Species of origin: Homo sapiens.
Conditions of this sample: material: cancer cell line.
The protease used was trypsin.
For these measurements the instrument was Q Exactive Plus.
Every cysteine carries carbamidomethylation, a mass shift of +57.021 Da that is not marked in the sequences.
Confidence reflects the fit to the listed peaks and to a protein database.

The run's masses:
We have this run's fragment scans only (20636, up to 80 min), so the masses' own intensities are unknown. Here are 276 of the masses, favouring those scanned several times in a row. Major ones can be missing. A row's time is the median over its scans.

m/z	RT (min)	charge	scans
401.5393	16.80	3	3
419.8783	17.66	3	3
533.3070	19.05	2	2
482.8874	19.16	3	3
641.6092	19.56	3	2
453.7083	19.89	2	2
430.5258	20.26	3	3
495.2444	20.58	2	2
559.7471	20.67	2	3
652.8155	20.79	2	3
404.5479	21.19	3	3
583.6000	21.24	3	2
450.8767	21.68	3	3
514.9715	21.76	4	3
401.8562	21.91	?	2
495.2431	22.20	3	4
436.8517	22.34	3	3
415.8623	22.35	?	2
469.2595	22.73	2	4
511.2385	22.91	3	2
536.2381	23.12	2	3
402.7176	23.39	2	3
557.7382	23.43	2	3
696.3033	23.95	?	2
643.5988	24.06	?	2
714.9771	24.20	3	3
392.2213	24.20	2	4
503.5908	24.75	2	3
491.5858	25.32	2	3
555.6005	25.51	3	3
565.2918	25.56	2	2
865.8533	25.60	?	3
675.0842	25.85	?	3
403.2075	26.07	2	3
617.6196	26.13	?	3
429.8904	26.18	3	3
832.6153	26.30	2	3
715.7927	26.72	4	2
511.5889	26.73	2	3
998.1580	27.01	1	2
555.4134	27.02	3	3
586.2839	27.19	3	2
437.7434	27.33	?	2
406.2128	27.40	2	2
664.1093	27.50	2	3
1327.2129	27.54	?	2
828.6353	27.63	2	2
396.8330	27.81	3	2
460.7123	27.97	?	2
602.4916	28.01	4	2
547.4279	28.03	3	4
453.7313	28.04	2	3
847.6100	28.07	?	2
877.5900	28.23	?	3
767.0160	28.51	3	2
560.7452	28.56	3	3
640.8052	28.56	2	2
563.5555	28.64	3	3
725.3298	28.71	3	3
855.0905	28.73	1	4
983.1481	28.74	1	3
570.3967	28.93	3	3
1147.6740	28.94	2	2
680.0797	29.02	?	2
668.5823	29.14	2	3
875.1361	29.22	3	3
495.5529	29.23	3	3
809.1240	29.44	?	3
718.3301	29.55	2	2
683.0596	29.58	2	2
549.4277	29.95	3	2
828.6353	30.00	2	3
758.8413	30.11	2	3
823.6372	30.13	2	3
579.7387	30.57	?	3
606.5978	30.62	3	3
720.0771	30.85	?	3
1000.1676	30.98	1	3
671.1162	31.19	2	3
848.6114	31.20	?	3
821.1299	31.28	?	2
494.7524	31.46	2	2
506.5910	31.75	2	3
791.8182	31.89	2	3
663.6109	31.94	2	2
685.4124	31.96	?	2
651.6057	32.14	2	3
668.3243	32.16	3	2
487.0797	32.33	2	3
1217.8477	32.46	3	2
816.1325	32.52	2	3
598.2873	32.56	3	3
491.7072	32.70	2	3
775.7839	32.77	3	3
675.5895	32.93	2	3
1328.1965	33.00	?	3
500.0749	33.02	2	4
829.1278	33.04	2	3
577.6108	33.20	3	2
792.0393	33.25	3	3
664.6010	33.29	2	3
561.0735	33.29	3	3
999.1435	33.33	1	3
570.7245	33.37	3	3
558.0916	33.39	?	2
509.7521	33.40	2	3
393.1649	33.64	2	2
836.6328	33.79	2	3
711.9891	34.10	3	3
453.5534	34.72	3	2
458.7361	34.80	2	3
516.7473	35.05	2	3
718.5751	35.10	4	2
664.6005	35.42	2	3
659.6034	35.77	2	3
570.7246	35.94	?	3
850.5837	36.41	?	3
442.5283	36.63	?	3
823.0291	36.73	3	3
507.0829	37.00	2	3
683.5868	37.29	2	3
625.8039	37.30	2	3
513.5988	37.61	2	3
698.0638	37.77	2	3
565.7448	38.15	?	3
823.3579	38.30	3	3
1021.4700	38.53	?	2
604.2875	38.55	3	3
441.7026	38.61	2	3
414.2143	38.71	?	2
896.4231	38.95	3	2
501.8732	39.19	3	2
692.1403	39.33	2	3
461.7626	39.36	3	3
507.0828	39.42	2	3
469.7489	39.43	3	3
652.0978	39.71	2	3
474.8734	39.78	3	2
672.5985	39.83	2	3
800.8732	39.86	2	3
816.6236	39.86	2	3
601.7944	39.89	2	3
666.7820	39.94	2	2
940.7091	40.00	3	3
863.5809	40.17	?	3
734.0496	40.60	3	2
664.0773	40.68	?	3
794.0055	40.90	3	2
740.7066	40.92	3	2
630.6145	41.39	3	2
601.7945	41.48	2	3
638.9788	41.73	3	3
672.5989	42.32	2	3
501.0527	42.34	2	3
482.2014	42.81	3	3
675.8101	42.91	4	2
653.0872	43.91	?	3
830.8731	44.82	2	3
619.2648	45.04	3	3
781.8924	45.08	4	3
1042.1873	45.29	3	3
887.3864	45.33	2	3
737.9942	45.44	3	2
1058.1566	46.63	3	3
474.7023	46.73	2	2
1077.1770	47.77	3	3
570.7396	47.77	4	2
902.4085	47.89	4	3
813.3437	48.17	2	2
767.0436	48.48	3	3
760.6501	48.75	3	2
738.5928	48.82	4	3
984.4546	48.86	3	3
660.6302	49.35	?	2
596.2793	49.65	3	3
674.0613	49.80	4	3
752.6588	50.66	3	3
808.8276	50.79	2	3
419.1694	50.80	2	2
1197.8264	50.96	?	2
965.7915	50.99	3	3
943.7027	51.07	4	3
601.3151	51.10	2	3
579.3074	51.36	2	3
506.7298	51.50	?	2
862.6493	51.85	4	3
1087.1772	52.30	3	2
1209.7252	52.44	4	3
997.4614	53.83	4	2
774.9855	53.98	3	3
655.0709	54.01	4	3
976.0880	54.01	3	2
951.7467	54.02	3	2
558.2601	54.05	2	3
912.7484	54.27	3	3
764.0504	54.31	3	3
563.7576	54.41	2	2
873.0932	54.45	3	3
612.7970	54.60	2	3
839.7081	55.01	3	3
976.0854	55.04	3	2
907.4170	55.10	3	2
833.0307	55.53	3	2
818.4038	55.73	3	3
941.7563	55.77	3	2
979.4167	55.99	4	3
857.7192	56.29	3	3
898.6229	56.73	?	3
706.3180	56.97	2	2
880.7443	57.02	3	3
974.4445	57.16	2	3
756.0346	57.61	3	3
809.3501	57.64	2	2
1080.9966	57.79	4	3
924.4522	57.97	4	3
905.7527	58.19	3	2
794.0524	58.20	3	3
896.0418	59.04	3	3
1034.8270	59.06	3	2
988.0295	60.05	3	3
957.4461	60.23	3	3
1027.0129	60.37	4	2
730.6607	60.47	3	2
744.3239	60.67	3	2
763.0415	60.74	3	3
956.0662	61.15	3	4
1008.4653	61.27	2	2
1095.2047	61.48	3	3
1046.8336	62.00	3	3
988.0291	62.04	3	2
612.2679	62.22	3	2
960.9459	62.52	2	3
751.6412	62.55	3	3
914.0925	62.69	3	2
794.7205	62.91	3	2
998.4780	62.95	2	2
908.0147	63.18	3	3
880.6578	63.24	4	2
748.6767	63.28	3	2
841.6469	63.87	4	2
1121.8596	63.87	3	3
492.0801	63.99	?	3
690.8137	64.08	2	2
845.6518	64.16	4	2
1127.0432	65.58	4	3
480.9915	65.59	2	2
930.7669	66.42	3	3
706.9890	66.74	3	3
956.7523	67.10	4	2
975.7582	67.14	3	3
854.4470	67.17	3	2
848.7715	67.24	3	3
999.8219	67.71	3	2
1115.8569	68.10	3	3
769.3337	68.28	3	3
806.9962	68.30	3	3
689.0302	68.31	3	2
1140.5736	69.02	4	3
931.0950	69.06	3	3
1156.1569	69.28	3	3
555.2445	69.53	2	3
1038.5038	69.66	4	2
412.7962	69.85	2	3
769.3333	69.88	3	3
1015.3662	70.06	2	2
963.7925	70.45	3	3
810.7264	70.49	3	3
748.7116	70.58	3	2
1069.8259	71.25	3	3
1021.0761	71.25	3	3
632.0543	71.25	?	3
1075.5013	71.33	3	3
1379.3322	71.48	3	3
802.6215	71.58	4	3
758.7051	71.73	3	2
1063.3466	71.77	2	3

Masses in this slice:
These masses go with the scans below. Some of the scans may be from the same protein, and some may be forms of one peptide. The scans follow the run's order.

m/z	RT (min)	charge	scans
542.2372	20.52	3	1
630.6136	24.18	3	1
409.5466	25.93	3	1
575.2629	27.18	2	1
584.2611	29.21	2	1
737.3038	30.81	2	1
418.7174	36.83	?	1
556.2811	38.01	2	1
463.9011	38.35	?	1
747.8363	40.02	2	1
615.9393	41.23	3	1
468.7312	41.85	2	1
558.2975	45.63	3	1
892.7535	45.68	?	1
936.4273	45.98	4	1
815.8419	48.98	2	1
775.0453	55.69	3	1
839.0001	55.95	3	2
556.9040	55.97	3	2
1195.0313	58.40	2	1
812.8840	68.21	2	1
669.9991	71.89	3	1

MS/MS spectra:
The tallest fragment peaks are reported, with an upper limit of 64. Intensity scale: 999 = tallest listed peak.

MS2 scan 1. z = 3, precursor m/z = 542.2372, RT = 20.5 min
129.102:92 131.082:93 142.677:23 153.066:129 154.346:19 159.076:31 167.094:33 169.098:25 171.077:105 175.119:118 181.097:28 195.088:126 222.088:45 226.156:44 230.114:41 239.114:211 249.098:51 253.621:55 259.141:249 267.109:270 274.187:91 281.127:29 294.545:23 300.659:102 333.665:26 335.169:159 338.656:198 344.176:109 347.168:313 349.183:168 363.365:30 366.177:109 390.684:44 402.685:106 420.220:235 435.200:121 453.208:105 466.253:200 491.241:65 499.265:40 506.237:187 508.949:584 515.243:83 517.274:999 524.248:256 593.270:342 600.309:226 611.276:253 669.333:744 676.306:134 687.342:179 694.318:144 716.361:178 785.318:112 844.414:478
Best candidate: HEVSASTQST(ph)PASSR, secure
Interpreted peaks:
y5: 517.274
b6-H2O: 593.270
b2: 267.109
b5: 524.248
b6: 611.276
y5 2+: 259.141
y4: 420.220
y6-H3PO4: 600.309
a2: 239.114
b5-H2O: 506.237
y7-H3PO4: 687.342
y3: 349.183
b7-H2O: 694.318
b4-H2O: 435.200
y1: 175.119
y7: 785.318
b3: 366.177
y7-H3PO4 2+: 344.176
b4: 453.208
y6-H3PO4 2+: 300.659
internal SA-CO: 131.082
b5-H2O 2+: 253.621
b2-H2O: 249.098
internal TQ: 230.114
y5-H2O: 499.265
internal SA: 159.076
internal PA: 169.098

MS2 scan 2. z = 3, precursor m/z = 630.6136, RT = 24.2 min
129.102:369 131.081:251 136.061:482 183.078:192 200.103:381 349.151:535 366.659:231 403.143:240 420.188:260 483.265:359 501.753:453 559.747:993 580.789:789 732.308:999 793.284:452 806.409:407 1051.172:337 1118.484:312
Best candidate: S(ph)IKYSIWCSTEHGNK, outside chance; SIKY(ph)SIWCSTEHGNK, outside chance
Interpreted peaks, taking the likeliest candidate:
y12-H2O 2+: 732.308
b8 2+: 559.747
y1-H2O: 129.102
b8: 1118.484
y2 2+: 131.081

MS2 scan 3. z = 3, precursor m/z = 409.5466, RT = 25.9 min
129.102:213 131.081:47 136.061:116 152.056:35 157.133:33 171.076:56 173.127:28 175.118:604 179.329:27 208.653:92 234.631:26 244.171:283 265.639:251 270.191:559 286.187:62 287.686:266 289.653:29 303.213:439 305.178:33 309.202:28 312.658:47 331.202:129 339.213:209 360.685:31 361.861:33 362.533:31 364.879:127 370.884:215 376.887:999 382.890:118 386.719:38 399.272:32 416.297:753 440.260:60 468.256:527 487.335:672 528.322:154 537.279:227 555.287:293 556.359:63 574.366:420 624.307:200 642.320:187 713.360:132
Best candidate: S(ph)VSIWSALKR, uncertain; SVS(ph)IWSALKR, uncertain
Interpreted peaks, taking the likeliest candidate:
parent-H3PO4 3+: 376.887
y3: 416.297
y4: 487.335
y1: 175.118
y2: 303.213
y5: 574.366
b5-H3PO4: 555.287
y4 2+: 244.171
y5 2+: 287.686
b6-H3PO4: 642.320
b7-H3PO4: 713.360
y3 2+: 208.653
y5-H2O: 556.359
y2-NH3: 286.187
y3-NH3: 399.272

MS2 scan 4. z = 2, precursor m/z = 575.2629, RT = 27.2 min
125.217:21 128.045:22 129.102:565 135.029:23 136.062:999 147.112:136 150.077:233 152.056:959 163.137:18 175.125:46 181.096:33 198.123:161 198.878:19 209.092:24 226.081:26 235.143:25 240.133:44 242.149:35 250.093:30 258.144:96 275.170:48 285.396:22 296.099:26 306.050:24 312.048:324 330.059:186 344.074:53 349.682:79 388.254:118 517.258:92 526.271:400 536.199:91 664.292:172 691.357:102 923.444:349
Best candidate: KS(ph)YTSDLQK, secure
Interpreted peaks:
y1-H2O: 129.102
parent-H3PO4 2+: 526.271
y8-H3PO4: 923.444
b6-H3PO4: 664.292
b2-H3PO4: 198.123
y1: 147.112
y3: 388.254
y6: 691.357
y2-NH3: 258.144
y2: 275.170
b2: 296.099

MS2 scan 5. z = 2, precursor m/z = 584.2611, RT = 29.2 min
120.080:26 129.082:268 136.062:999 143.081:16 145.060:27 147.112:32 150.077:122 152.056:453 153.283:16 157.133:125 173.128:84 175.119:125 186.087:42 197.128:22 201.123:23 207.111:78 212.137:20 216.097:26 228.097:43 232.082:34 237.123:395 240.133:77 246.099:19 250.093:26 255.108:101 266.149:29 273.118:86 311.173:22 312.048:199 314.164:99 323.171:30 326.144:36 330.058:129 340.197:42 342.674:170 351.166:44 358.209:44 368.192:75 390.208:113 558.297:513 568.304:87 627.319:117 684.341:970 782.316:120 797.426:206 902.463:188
Best candidate: GAGSLGS(ph)PASQR, secure
Interpreted peaks:
y7-H3PO4: 684.341
y5: 558.297
y8-H3PO4: 797.426
y7-H3PO4 2+: 342.674
y1: 175.119
y7: 782.316
y6-H3PO4: 627.319
y3: 390.208
b4-H2O: 255.108
y6-H3PO4 2+: 314.164
b4: 273.118
internal SL-CO: 173.128
b5-H2O: 368.192
b3: 186.087
internal GS: 145.060
internal SQ: 216.097
internal SL: 201.123

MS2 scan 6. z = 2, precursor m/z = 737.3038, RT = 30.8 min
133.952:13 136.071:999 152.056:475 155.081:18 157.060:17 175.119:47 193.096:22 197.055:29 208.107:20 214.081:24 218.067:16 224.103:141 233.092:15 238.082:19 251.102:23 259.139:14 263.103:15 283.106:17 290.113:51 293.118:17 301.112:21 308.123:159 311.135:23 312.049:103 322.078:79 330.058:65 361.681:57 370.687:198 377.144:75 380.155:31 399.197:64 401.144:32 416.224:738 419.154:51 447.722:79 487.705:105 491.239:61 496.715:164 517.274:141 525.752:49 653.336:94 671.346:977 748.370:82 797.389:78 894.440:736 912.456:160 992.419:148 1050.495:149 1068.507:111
Best candidate: SGYSSPGS(ph)PGTPGSR, secure
Interpreted peaks:
y7: 671.346
y4: 416.224
y10-H3PO4: 894.440
y8-H3PO4 2+: 370.687
y10 2+: 496.715
b3: 308.123
y10: 992.419
y5: 517.274
y12-H3PO4: 1068.507
y10-H2O 2+: 487.705
y7-H2O: 653.336
internal PGS(ph): 322.078
y10-H3PO4 2+: 447.722
y9-H3PO4: 797.389
b4-H2O: 377.144
y4-NH3: 399.197
y11-H3PO4 2+: 491.239
b3-H2O: 290.113
y1: 175.119
internal YS: 251.102
internal PG: 155.081
internal YS-H2O: 233.092

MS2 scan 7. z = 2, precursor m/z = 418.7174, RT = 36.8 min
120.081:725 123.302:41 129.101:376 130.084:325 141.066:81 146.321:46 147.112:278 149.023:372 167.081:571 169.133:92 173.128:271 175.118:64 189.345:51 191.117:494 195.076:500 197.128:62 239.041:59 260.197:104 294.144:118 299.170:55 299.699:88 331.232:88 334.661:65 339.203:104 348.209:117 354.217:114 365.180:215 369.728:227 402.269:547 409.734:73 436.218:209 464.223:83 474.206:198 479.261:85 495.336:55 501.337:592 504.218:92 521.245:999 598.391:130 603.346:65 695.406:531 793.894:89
Best candidate: AS(ph)PVAALK, secure
Interpreted peaks:
y5: 501.337
y4: 402.269
y1-H2O: 129.101
y1: 147.112
parent-H3PO4 2+: 369.728
y6: 598.391
internal PVAA: 339.203
y2: 260.197
y3: 331.232
y6 2+: 299.699
b6-H3PO4: 479.261
b2-H3PO4: 141.066
b2: 239.041

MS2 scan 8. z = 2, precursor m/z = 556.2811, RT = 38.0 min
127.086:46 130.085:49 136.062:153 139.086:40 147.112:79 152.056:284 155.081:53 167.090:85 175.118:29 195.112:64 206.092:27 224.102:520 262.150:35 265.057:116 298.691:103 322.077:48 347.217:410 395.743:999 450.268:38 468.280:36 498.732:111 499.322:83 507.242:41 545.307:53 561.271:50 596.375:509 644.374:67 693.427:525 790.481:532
Best candidate: S(ph)PGPPPPVGVK, secure
Interpreted peaks:
y8 2+: 395.743
y8: 790.481
y7: 693.427
b3-H3PO4: 224.102
y6: 596.375
y7 2+: 347.217
b2: 265.057
y6 2+: 298.691
y5: 499.322
y1: 147.112
internal PP: 195.112
internal PG: 155.081
internal PPPPVG: 545.307
y1-NH3: 130.085
b3: 322.077
internal PG-CO: 127.086
internal PPVGV: 450.268

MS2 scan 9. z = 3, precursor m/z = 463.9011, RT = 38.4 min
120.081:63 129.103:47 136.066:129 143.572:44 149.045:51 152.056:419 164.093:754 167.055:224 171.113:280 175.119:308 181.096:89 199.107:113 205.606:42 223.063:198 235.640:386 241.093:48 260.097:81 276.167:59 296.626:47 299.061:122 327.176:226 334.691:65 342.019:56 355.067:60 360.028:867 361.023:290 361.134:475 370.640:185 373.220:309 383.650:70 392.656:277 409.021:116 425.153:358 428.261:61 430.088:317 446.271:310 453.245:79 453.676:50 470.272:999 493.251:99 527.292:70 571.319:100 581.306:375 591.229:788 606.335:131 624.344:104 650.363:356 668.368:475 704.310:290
Best candidate: SRT(ph)PSLPTPPTR, uncertain; S(ph)RTPSLPTPPTR, outside chance
Interpreted peaks, taking the likeliest candidate:
y4: 470.272
b5-H2O: 591.229
b3-H3PO4 2+: 164.093
y6: 668.368
y4 2+: 235.640
b3: 425.153
y6-H2O: 650.363
y3: 373.220
y1: 175.119
b6-H2O: 704.310
internal PT-CO: 171.113
b3-H3PO4: 327.176
internal PT: 199.107
b6-H3PO4: 624.344
y5: 571.319
internal PT-H2O: 181.096
y4-NH3: 453.245
y6 2+: 334.691
y2: 276.167

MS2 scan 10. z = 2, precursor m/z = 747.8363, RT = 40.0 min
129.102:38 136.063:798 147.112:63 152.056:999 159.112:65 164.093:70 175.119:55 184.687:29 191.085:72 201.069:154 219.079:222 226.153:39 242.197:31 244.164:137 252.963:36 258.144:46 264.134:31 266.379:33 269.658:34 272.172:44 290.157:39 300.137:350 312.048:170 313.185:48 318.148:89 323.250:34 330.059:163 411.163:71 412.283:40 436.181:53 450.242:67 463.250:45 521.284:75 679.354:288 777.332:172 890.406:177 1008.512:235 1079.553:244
Best candidate: MSVADTLGTAHS(ph)PK, secure
Interpreted peaks:
b3-H2O: 300.137
y7-H3PO4: 679.354
y11-H3PO4: 1079.553
y10-H3PO4: 1008.512
b2: 219.079
y8: 890.406
y7: 777.332
b2-H2O: 201.069
y2: 244.164
b3: 318.148
y5-H3PO4: 521.284
a2: 191.085
y3: 411.163
y4-H3PO4: 450.242
y1: 147.112
y3-H3PO4: 313.185
internal SVA: 258.144
y2-H2O: 226.153
y1-H2O: 129.102

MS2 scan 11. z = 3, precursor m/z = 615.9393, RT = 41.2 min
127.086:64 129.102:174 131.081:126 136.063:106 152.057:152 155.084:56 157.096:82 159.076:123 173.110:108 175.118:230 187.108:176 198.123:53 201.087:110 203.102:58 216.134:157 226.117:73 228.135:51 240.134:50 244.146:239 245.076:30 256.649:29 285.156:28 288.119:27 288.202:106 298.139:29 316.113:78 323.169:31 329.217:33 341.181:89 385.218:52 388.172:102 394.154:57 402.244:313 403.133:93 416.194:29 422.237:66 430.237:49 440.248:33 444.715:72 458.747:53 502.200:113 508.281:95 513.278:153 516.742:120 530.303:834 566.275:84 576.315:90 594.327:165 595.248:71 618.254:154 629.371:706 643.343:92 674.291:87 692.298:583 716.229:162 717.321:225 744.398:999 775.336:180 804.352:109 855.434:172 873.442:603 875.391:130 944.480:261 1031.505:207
Best candidate: SKS(ph)MSDVSAEDVQNLR, uncertain; SKSMS(ph)DVSAEDVQNLR, outside chance; S(ph)KSMSDVSAEDVQNLR, outside chance
Interpreted peaks, taking the likeliest candidate:
y6: 744.398
y4: 530.303
y5: 629.371
y7: 873.442
y3: 402.244
y8: 944.480
y1: 175.118
b7-H3PO4: 717.321
y9: 1031.505
internal VS: 187.108
y7-H2O: 855.434
b6: 716.229
b2: 216.134
b6-H3PO4: 618.254
y4-NH3: 513.278
b9-H3PO4: 875.391
internal SA-CO: 131.081
internal SA: 159.076
internal AE: 201.087
b8-H3PO4: 804.352
y2: 288.202
internal AED: 316.113
b2-H2O: 198.123
y3-NH3: 385.218
internal VQ: 228.135
internal ED: 245.076
b4-H3PO4: 416.194
b3-H3PO4: 285.156
internal SAE: 288.119

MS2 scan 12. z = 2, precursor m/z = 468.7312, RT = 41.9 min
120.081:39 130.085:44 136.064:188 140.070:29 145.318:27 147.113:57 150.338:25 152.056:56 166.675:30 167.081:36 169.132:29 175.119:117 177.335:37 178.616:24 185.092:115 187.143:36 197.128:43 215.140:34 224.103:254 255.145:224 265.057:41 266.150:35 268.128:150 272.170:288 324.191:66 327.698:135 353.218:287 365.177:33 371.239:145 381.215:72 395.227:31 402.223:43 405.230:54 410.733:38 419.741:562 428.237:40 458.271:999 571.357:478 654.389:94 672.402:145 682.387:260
Best candidate: S(ph)PTLSVPR, secure
Interpreted peaks:
y4: 458.271
parent-H3PO4 2+: 419.741
y5: 571.357
y2: 272.170
y2-NH3: 255.145
b3-H3PO4: 268.128
y6: 672.402
y3: 371.239
y6-H2O 2+: 327.698
y1: 175.119
y6-H2O: 654.389
b4-H3PO4: 381.215
internal VP: 197.128
b2: 265.057
b2-H3PO4: 167.081
internal TL-CO: 187.143
internal TL: 215.140
internal VP-CO: 169.132

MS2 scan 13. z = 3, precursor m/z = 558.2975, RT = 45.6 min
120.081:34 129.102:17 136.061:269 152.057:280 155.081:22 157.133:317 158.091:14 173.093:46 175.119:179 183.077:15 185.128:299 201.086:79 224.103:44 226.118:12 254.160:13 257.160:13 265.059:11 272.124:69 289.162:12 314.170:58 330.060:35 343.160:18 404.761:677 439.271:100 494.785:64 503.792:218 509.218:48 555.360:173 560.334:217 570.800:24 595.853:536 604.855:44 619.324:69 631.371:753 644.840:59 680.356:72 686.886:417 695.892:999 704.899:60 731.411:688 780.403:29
Best candidate: LAEAALES(ph)PRPALVR, secure
Interpreted peaks:
y13-H3PO4 2+: 695.892
y12-H3PO4 2+: 631.371
y14-H3PO4 2+: 731.411
y7 2+: 404.761
y11-H3PO4 2+: 595.853
a2: 157.133
b2: 185.128
y9-H3PO4 2+: 503.792
y10-H3PO4 2+: 560.334
y1: 175.119
y5: 555.360
y8-H3PO4 2+: 439.271
internal AE: 201.086
y12 2+: 680.356
internal AEA: 272.124
y11 2+: 644.840
b3: 314.170
internal AE-CO: 173.093
y14 2+: 780.403
internal AEAA: 343.160
internal AE-H2O: 183.077
y1-NH3: 158.091
y2-NH3: 257.160
internal PR: 254.160
internal S(ph)P: 265.059

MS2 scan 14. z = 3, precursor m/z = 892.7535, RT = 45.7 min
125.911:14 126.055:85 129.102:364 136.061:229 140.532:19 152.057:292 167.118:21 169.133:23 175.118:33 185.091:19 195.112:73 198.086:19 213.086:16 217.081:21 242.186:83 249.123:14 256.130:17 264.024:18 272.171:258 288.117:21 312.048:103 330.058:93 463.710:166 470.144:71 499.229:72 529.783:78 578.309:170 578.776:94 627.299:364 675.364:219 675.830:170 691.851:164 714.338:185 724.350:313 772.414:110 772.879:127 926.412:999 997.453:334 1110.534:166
Best candidate: LKPSASFGS(ph)PVQSEALAPDSMSHPR, uncertain; LKPSASFGSPVQS(ph)EALAPDSMSHPR, outside chance; LKPSAS(ph)FGSPVQSEALAPDSMSHPR, outside chance; LKPS(ph)ASFGSPVQSEALAPDSMSHPR, outside chance
Interpreted peaks, taking the likeliest candidate:
y8: 926.412
y5: 627.299
y9: 997.453
y2: 272.171
y6: 714.338
y10: 1110.534
y8 2+: 463.710
b2: 242.186
y9 2+: 499.229
y1: 175.118
internal SEA: 288.117
internal SE: 217.081
internal PS: 185.091
internal PSA: 256.130
internal PD: 213.086

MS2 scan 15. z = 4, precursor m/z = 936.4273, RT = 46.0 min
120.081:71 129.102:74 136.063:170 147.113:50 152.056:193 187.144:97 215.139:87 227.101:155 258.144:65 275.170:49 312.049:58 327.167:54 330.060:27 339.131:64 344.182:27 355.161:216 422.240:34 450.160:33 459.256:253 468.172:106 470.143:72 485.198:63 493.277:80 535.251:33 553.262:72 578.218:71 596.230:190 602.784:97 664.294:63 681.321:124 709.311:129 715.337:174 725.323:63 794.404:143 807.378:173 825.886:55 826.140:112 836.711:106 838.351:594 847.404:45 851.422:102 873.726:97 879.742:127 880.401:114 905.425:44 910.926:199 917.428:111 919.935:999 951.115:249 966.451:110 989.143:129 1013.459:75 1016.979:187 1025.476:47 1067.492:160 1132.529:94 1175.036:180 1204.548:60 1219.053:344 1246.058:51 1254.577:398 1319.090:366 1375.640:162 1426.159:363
Best candidate: LSS(ph)GPEQITLEASSTEGHPGAPSPQHTDQTEAFQK, uncertain; LS(ph)SGPEQITLEASSTEGHPGAPSPQHTDQTEAFQK, uncertain
Interpreted peaks, taking the likeliest candidate:
y17 2+: 919.935
y24 2+: 1254.577
y25 2+: 1319.090
y27 2+: 1426.159
y23 2+: 1219.053
y27 3+: 951.115
internal PEQ: 355.161
y17-H2O 2+: 910.926
y19 2+: 1016.979
y12 2+: 715.337
y14 2+: 807.378
y26 2+: 1375.640
y9: 1067.492
internal PE: 227.101
b8-H3PO4: 794.404
y25 3+: 879.742
b7-H3PO4: 681.321
y26 3+: 917.428
y8: 966.451
y24 3+: 836.711
y7: 851.422
y10 2+: 602.784
internal IT-CO: 187.144
internal IT: 215.139
y4: 493.277
y1-H2O: 129.102
b6-H3PO4: 553.262
immonium F: 120.081
y2-NH3: 258.144
y10: 1204.548
b4-H3PO4: 327.167
y24-NH3 2+: 1246.058
y1: 147.113
y2: 275.170
y3: 422.240
internal TLE: 344.182

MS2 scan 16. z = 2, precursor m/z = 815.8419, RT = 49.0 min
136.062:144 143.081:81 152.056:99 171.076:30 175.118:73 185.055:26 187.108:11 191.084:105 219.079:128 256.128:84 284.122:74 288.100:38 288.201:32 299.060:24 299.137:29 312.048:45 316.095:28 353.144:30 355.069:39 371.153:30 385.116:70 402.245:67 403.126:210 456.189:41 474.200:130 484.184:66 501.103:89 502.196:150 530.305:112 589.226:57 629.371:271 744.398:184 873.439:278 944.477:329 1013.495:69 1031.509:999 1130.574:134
Best candidate: SMS(ph)DVSAEDVQNLR, probable
Interpreted peaks:
y9: 1031.509
y8: 944.477
y7: 873.439
y5: 629.371
b4-H3PO4: 403.126
y6: 744.398
b5-H3PO4: 502.196
y10: 1130.574
b2: 219.079
y4: 530.305
a2: 191.084
b4: 501.103
y1: 175.118
y9-H2O: 1013.495
y3: 402.245
b6-H3PO4: 589.226
b3-H3PO4: 288.100
y2: 288.201
internal VS: 187.108

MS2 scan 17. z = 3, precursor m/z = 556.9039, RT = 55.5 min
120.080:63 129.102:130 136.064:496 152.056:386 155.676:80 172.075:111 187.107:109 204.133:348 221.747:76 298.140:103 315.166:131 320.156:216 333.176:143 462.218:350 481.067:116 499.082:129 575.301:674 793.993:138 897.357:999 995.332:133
Best candidate: RMYS(ph)FDDVLEEGK, probable
Interpreted peaks:
b7-H3PO4: 897.357
y5: 575.301
b2-NH3 2+: 136.064
y4: 462.218
y2: 204.133
y3: 333.176
b7: 995.332
y3-H2O: 315.166
y1-H2O: 129.102
y2-NH3: 187.107
immonium F: 120.080

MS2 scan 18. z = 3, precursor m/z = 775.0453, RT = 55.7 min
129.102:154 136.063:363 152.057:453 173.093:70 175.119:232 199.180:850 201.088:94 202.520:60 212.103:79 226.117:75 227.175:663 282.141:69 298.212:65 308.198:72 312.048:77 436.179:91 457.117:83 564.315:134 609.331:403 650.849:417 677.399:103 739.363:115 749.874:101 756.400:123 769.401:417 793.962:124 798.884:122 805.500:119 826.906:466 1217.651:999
Best candidate: IIAEGAN(deam)GPT(ph)TPEADKIFLER, favoured; IIAEGANGPTT(ph)PEADKIFLER as its M+1 isotope, outside chance
Interpreted peaks, taking the likeliest candidate:
y10: 1217.651
a2: 199.180
b2: 227.175
y11-H2O 2+: 650.849
y10 2+: 609.331
y1: 175.119
y4: 564.315
y13 2+: 798.884
y6: 805.500
y5: 677.399
internal AE: 201.088
internal AE-CO: 173.093
b3: 298.212

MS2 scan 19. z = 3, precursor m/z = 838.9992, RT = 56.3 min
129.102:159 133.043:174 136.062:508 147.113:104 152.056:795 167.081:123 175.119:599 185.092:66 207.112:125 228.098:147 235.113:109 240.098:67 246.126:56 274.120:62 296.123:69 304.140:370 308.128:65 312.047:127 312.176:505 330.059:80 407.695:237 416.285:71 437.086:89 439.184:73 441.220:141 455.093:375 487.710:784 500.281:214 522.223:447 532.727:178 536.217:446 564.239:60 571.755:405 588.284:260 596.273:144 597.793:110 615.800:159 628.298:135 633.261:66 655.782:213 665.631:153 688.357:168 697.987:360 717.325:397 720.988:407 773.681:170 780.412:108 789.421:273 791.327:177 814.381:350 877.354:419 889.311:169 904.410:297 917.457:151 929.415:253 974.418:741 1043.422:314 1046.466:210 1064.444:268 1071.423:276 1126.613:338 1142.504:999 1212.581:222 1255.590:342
Best candidate: SAS(ph)PHDVDLCLVS(ph)PCEFEHR, favoured; S(ph)ASPHDVDLCLVS(ph)PCEFEHR, outside chance
Interpreted peaks, taking the likeliest candidate:
y9-H3PO4: 1142.504
y7 2+: 487.710
y7: 974.418
y1: 175.119
y2: 312.176
y8-H3PO4 2+: 522.223
y6: 877.354
y9-H3PO4 2+: 571.755
y5: 717.325
y10-H3PO4: 1255.590
y8-H3PO4: 1043.422
b9-H3PO4: 904.410
b10-H3PO4: 1064.444
y4: 588.284
y15-H3PO4 2+: 929.415
y17-H3PO4 2+: 1046.466
b10-H3PO4 2+: 532.727
b8-H3PO4: 791.327
immonium C(cam): 133.043
b8: 889.311
b3-H3PO4: 228.098
y3: 441.220
y10-H3PO4 2+: 628.298
y6 2+: 439.184
internal LC: 274.120
internal PHDVD: 564.239
internal LC-CO: 246.126

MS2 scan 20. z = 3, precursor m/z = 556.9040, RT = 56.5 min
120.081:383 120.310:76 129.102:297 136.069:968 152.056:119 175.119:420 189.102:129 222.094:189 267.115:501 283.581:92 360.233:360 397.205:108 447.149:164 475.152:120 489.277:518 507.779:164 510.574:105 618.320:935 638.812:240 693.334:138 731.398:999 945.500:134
Best candidate: MYS(ph)FDDVLEEGKR, secure
Interpreted peaks:
y6: 731.398
y5: 618.320
y4: 489.277
a2: 267.115
y1: 175.119
immonium F: 120.081
y3: 360.233
y11-H3PO4 2+: 638.812
y8: 945.500

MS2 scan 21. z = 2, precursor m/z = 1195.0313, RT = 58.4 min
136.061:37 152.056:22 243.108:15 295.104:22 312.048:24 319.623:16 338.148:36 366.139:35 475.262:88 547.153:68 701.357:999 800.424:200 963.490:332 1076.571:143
Best candidate: QNSATESADS(ph)IEIYVPEAQTR, outside chance; QNSATES(ph)ADSIEIYVPEAQTR, outside chance; QNS(ph)ATESADSIEIYVPEAQTR, outside chance; QNSAT(ph)ESADSIEIYVPEAQTR, outside chance
Interpreted peaks, taking the likeliest candidate:
y6: 701.357
y8: 963.490
y7: 800.424
y9: 1076.571
y4: 475.262
b2: 243.108

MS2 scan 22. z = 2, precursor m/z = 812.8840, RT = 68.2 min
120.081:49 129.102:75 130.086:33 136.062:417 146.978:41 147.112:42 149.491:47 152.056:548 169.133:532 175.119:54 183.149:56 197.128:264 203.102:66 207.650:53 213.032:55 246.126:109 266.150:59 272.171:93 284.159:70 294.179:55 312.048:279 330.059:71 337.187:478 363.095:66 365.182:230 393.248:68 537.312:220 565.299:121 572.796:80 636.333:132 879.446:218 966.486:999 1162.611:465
Best candidate: (pyro)-QAS(ph)LPVSGSVAGDFVK, probable
Interpreted peaks:
y10: 966.486
y12: 1162.611
b4-H3PO4: 365.182
y9: 879.446
y6: 636.333
y5: 565.299
y12-H2O 2+: 572.796
y1-H2O: 129.102
internal PVS: 284.159
y3: 393.248
internal PVS-H2O: 266.150
immonium F: 120.081
y1: 147.112
y1-NH3: 130.086

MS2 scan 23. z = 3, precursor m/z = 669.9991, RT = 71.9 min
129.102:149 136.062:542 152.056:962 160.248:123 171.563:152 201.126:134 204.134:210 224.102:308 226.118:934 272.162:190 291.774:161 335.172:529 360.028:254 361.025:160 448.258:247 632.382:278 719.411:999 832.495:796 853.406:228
Best candidate: S(ph)PGLLSSDNPQLSALLMGK, favoured; SPGLLS(ph)SDNPQLSALLMGK, outside chance; SPGLLSS(ph)DNPQLSALLMGK, outside chance
Interpreted peaks, taking the likeliest candidate:
y7: 719.411
internal PQ: 226.118
y8: 832.495
y3: 335.172
b3-H3PO4: 224.102
y6: 632.382
y4: 448.258
b9-H3PO4: 853.406
y2: 204.134
internal LSA: 272.162
y1-H2O: 129.102

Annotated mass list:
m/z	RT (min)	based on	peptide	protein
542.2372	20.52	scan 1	HEVSASTQST(ph)PASSR	SPTBN1
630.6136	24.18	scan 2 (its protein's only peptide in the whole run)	S(ph)IKYSIWCSTEHGNK (only a guess)	YTHDF3 (or a close relative), if the peptide is right (rests on one peptide)
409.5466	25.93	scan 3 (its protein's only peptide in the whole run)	S(ph)VSIWSALKR (site uncertain)	WNK2 (rests on one peptide)
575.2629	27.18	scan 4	KS(ph)YTSDLQK	LMO7
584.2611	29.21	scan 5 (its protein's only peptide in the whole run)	GAGSLGS(ph)PASQR	LIMK1 (rests on one peptide)
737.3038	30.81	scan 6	SGYSSPGS(ph)PGTPGSR	MAPT
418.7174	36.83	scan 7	AS(ph)PVAALK	TNRC18
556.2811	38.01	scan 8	S(ph)PGPPPPVGVK	IRF2BPL
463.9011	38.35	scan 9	SRT(ph)PSLPTPPTR (site uncertain)	MAPT
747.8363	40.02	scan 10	MSVADTLGTAHS(ph)PK	IRF2BPL
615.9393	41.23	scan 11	SKS(ph)MSDVSAEDVQNLR (site uncertain)	LMO7
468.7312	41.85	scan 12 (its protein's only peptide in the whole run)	S(ph)PTLSVPR	MLX (rests on one peptide)
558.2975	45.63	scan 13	LAEAALES(ph)PRPALVR	NHERF1
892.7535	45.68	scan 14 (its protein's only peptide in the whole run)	LKPSASFGS(ph)PVQSEALAPDSMSHPR (site uncertain)	BLTP3A (rests on one peptide)
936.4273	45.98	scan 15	LSS(ph)GPEQITLEASSTEGHPGAPSPQHTDQTEAFQK (site uncertain)	PDXDC1
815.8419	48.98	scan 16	SMS(ph)DVSAEDVQNLR	LMO7
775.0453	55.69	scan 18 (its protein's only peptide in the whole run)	IIAEGAN(deam)GPT(ph)TPEADKIFLER (modification uncertain)	GLUD1 (or a close relative) (rests on one peptide)
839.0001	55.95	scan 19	SAS(ph)PHDVDLCLVS(ph)PCEFEHR (site uncertain)	MAP1S
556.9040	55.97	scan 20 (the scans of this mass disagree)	MYS(ph)FDDVLEEGKR	LMO7
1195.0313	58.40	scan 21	QNSATESADS(ph)IEIYVPEAQTR (site uncertain)	DLGAP4
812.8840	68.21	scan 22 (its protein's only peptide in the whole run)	(pyro)-QAS(ph)LPVSGSVAGDFVK	WNK2 (rests on one peptide)
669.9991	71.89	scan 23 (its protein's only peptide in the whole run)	S(ph)PGLLSSDNPQLSALLMGK (site uncertain)	KDM6A (rests on one peptide)

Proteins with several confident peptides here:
- Scans 3 and 22: 2 peptides of Serine/threonine-protein kinase WNK2 (WNK2, Q9Y3S1). These scans cover residues 1860-1875 and 2105-2114 of its 2297 residues.
- Scans 4, 11, 16, 17 and 20: 5 peptides of LIM domain only protein 7 (LMO7, Q8WWI1). These scans cover residues 702-717, 750-758 and 802-815 of its 1683 residues.
- Scans 6 and 9: 2 peptides of Microtubule-associated protein tau (MAPT, P10636). These scans cover residues 512-538 of its 758 residues.
- Scans 8 and 10: 2 peptides of Probable E3 ubiquitin-protein ligase IRF2BPL (IRF2BPL, Q9H1B7). These scans cover residues 69-79 and 628-641 of its 796 residues.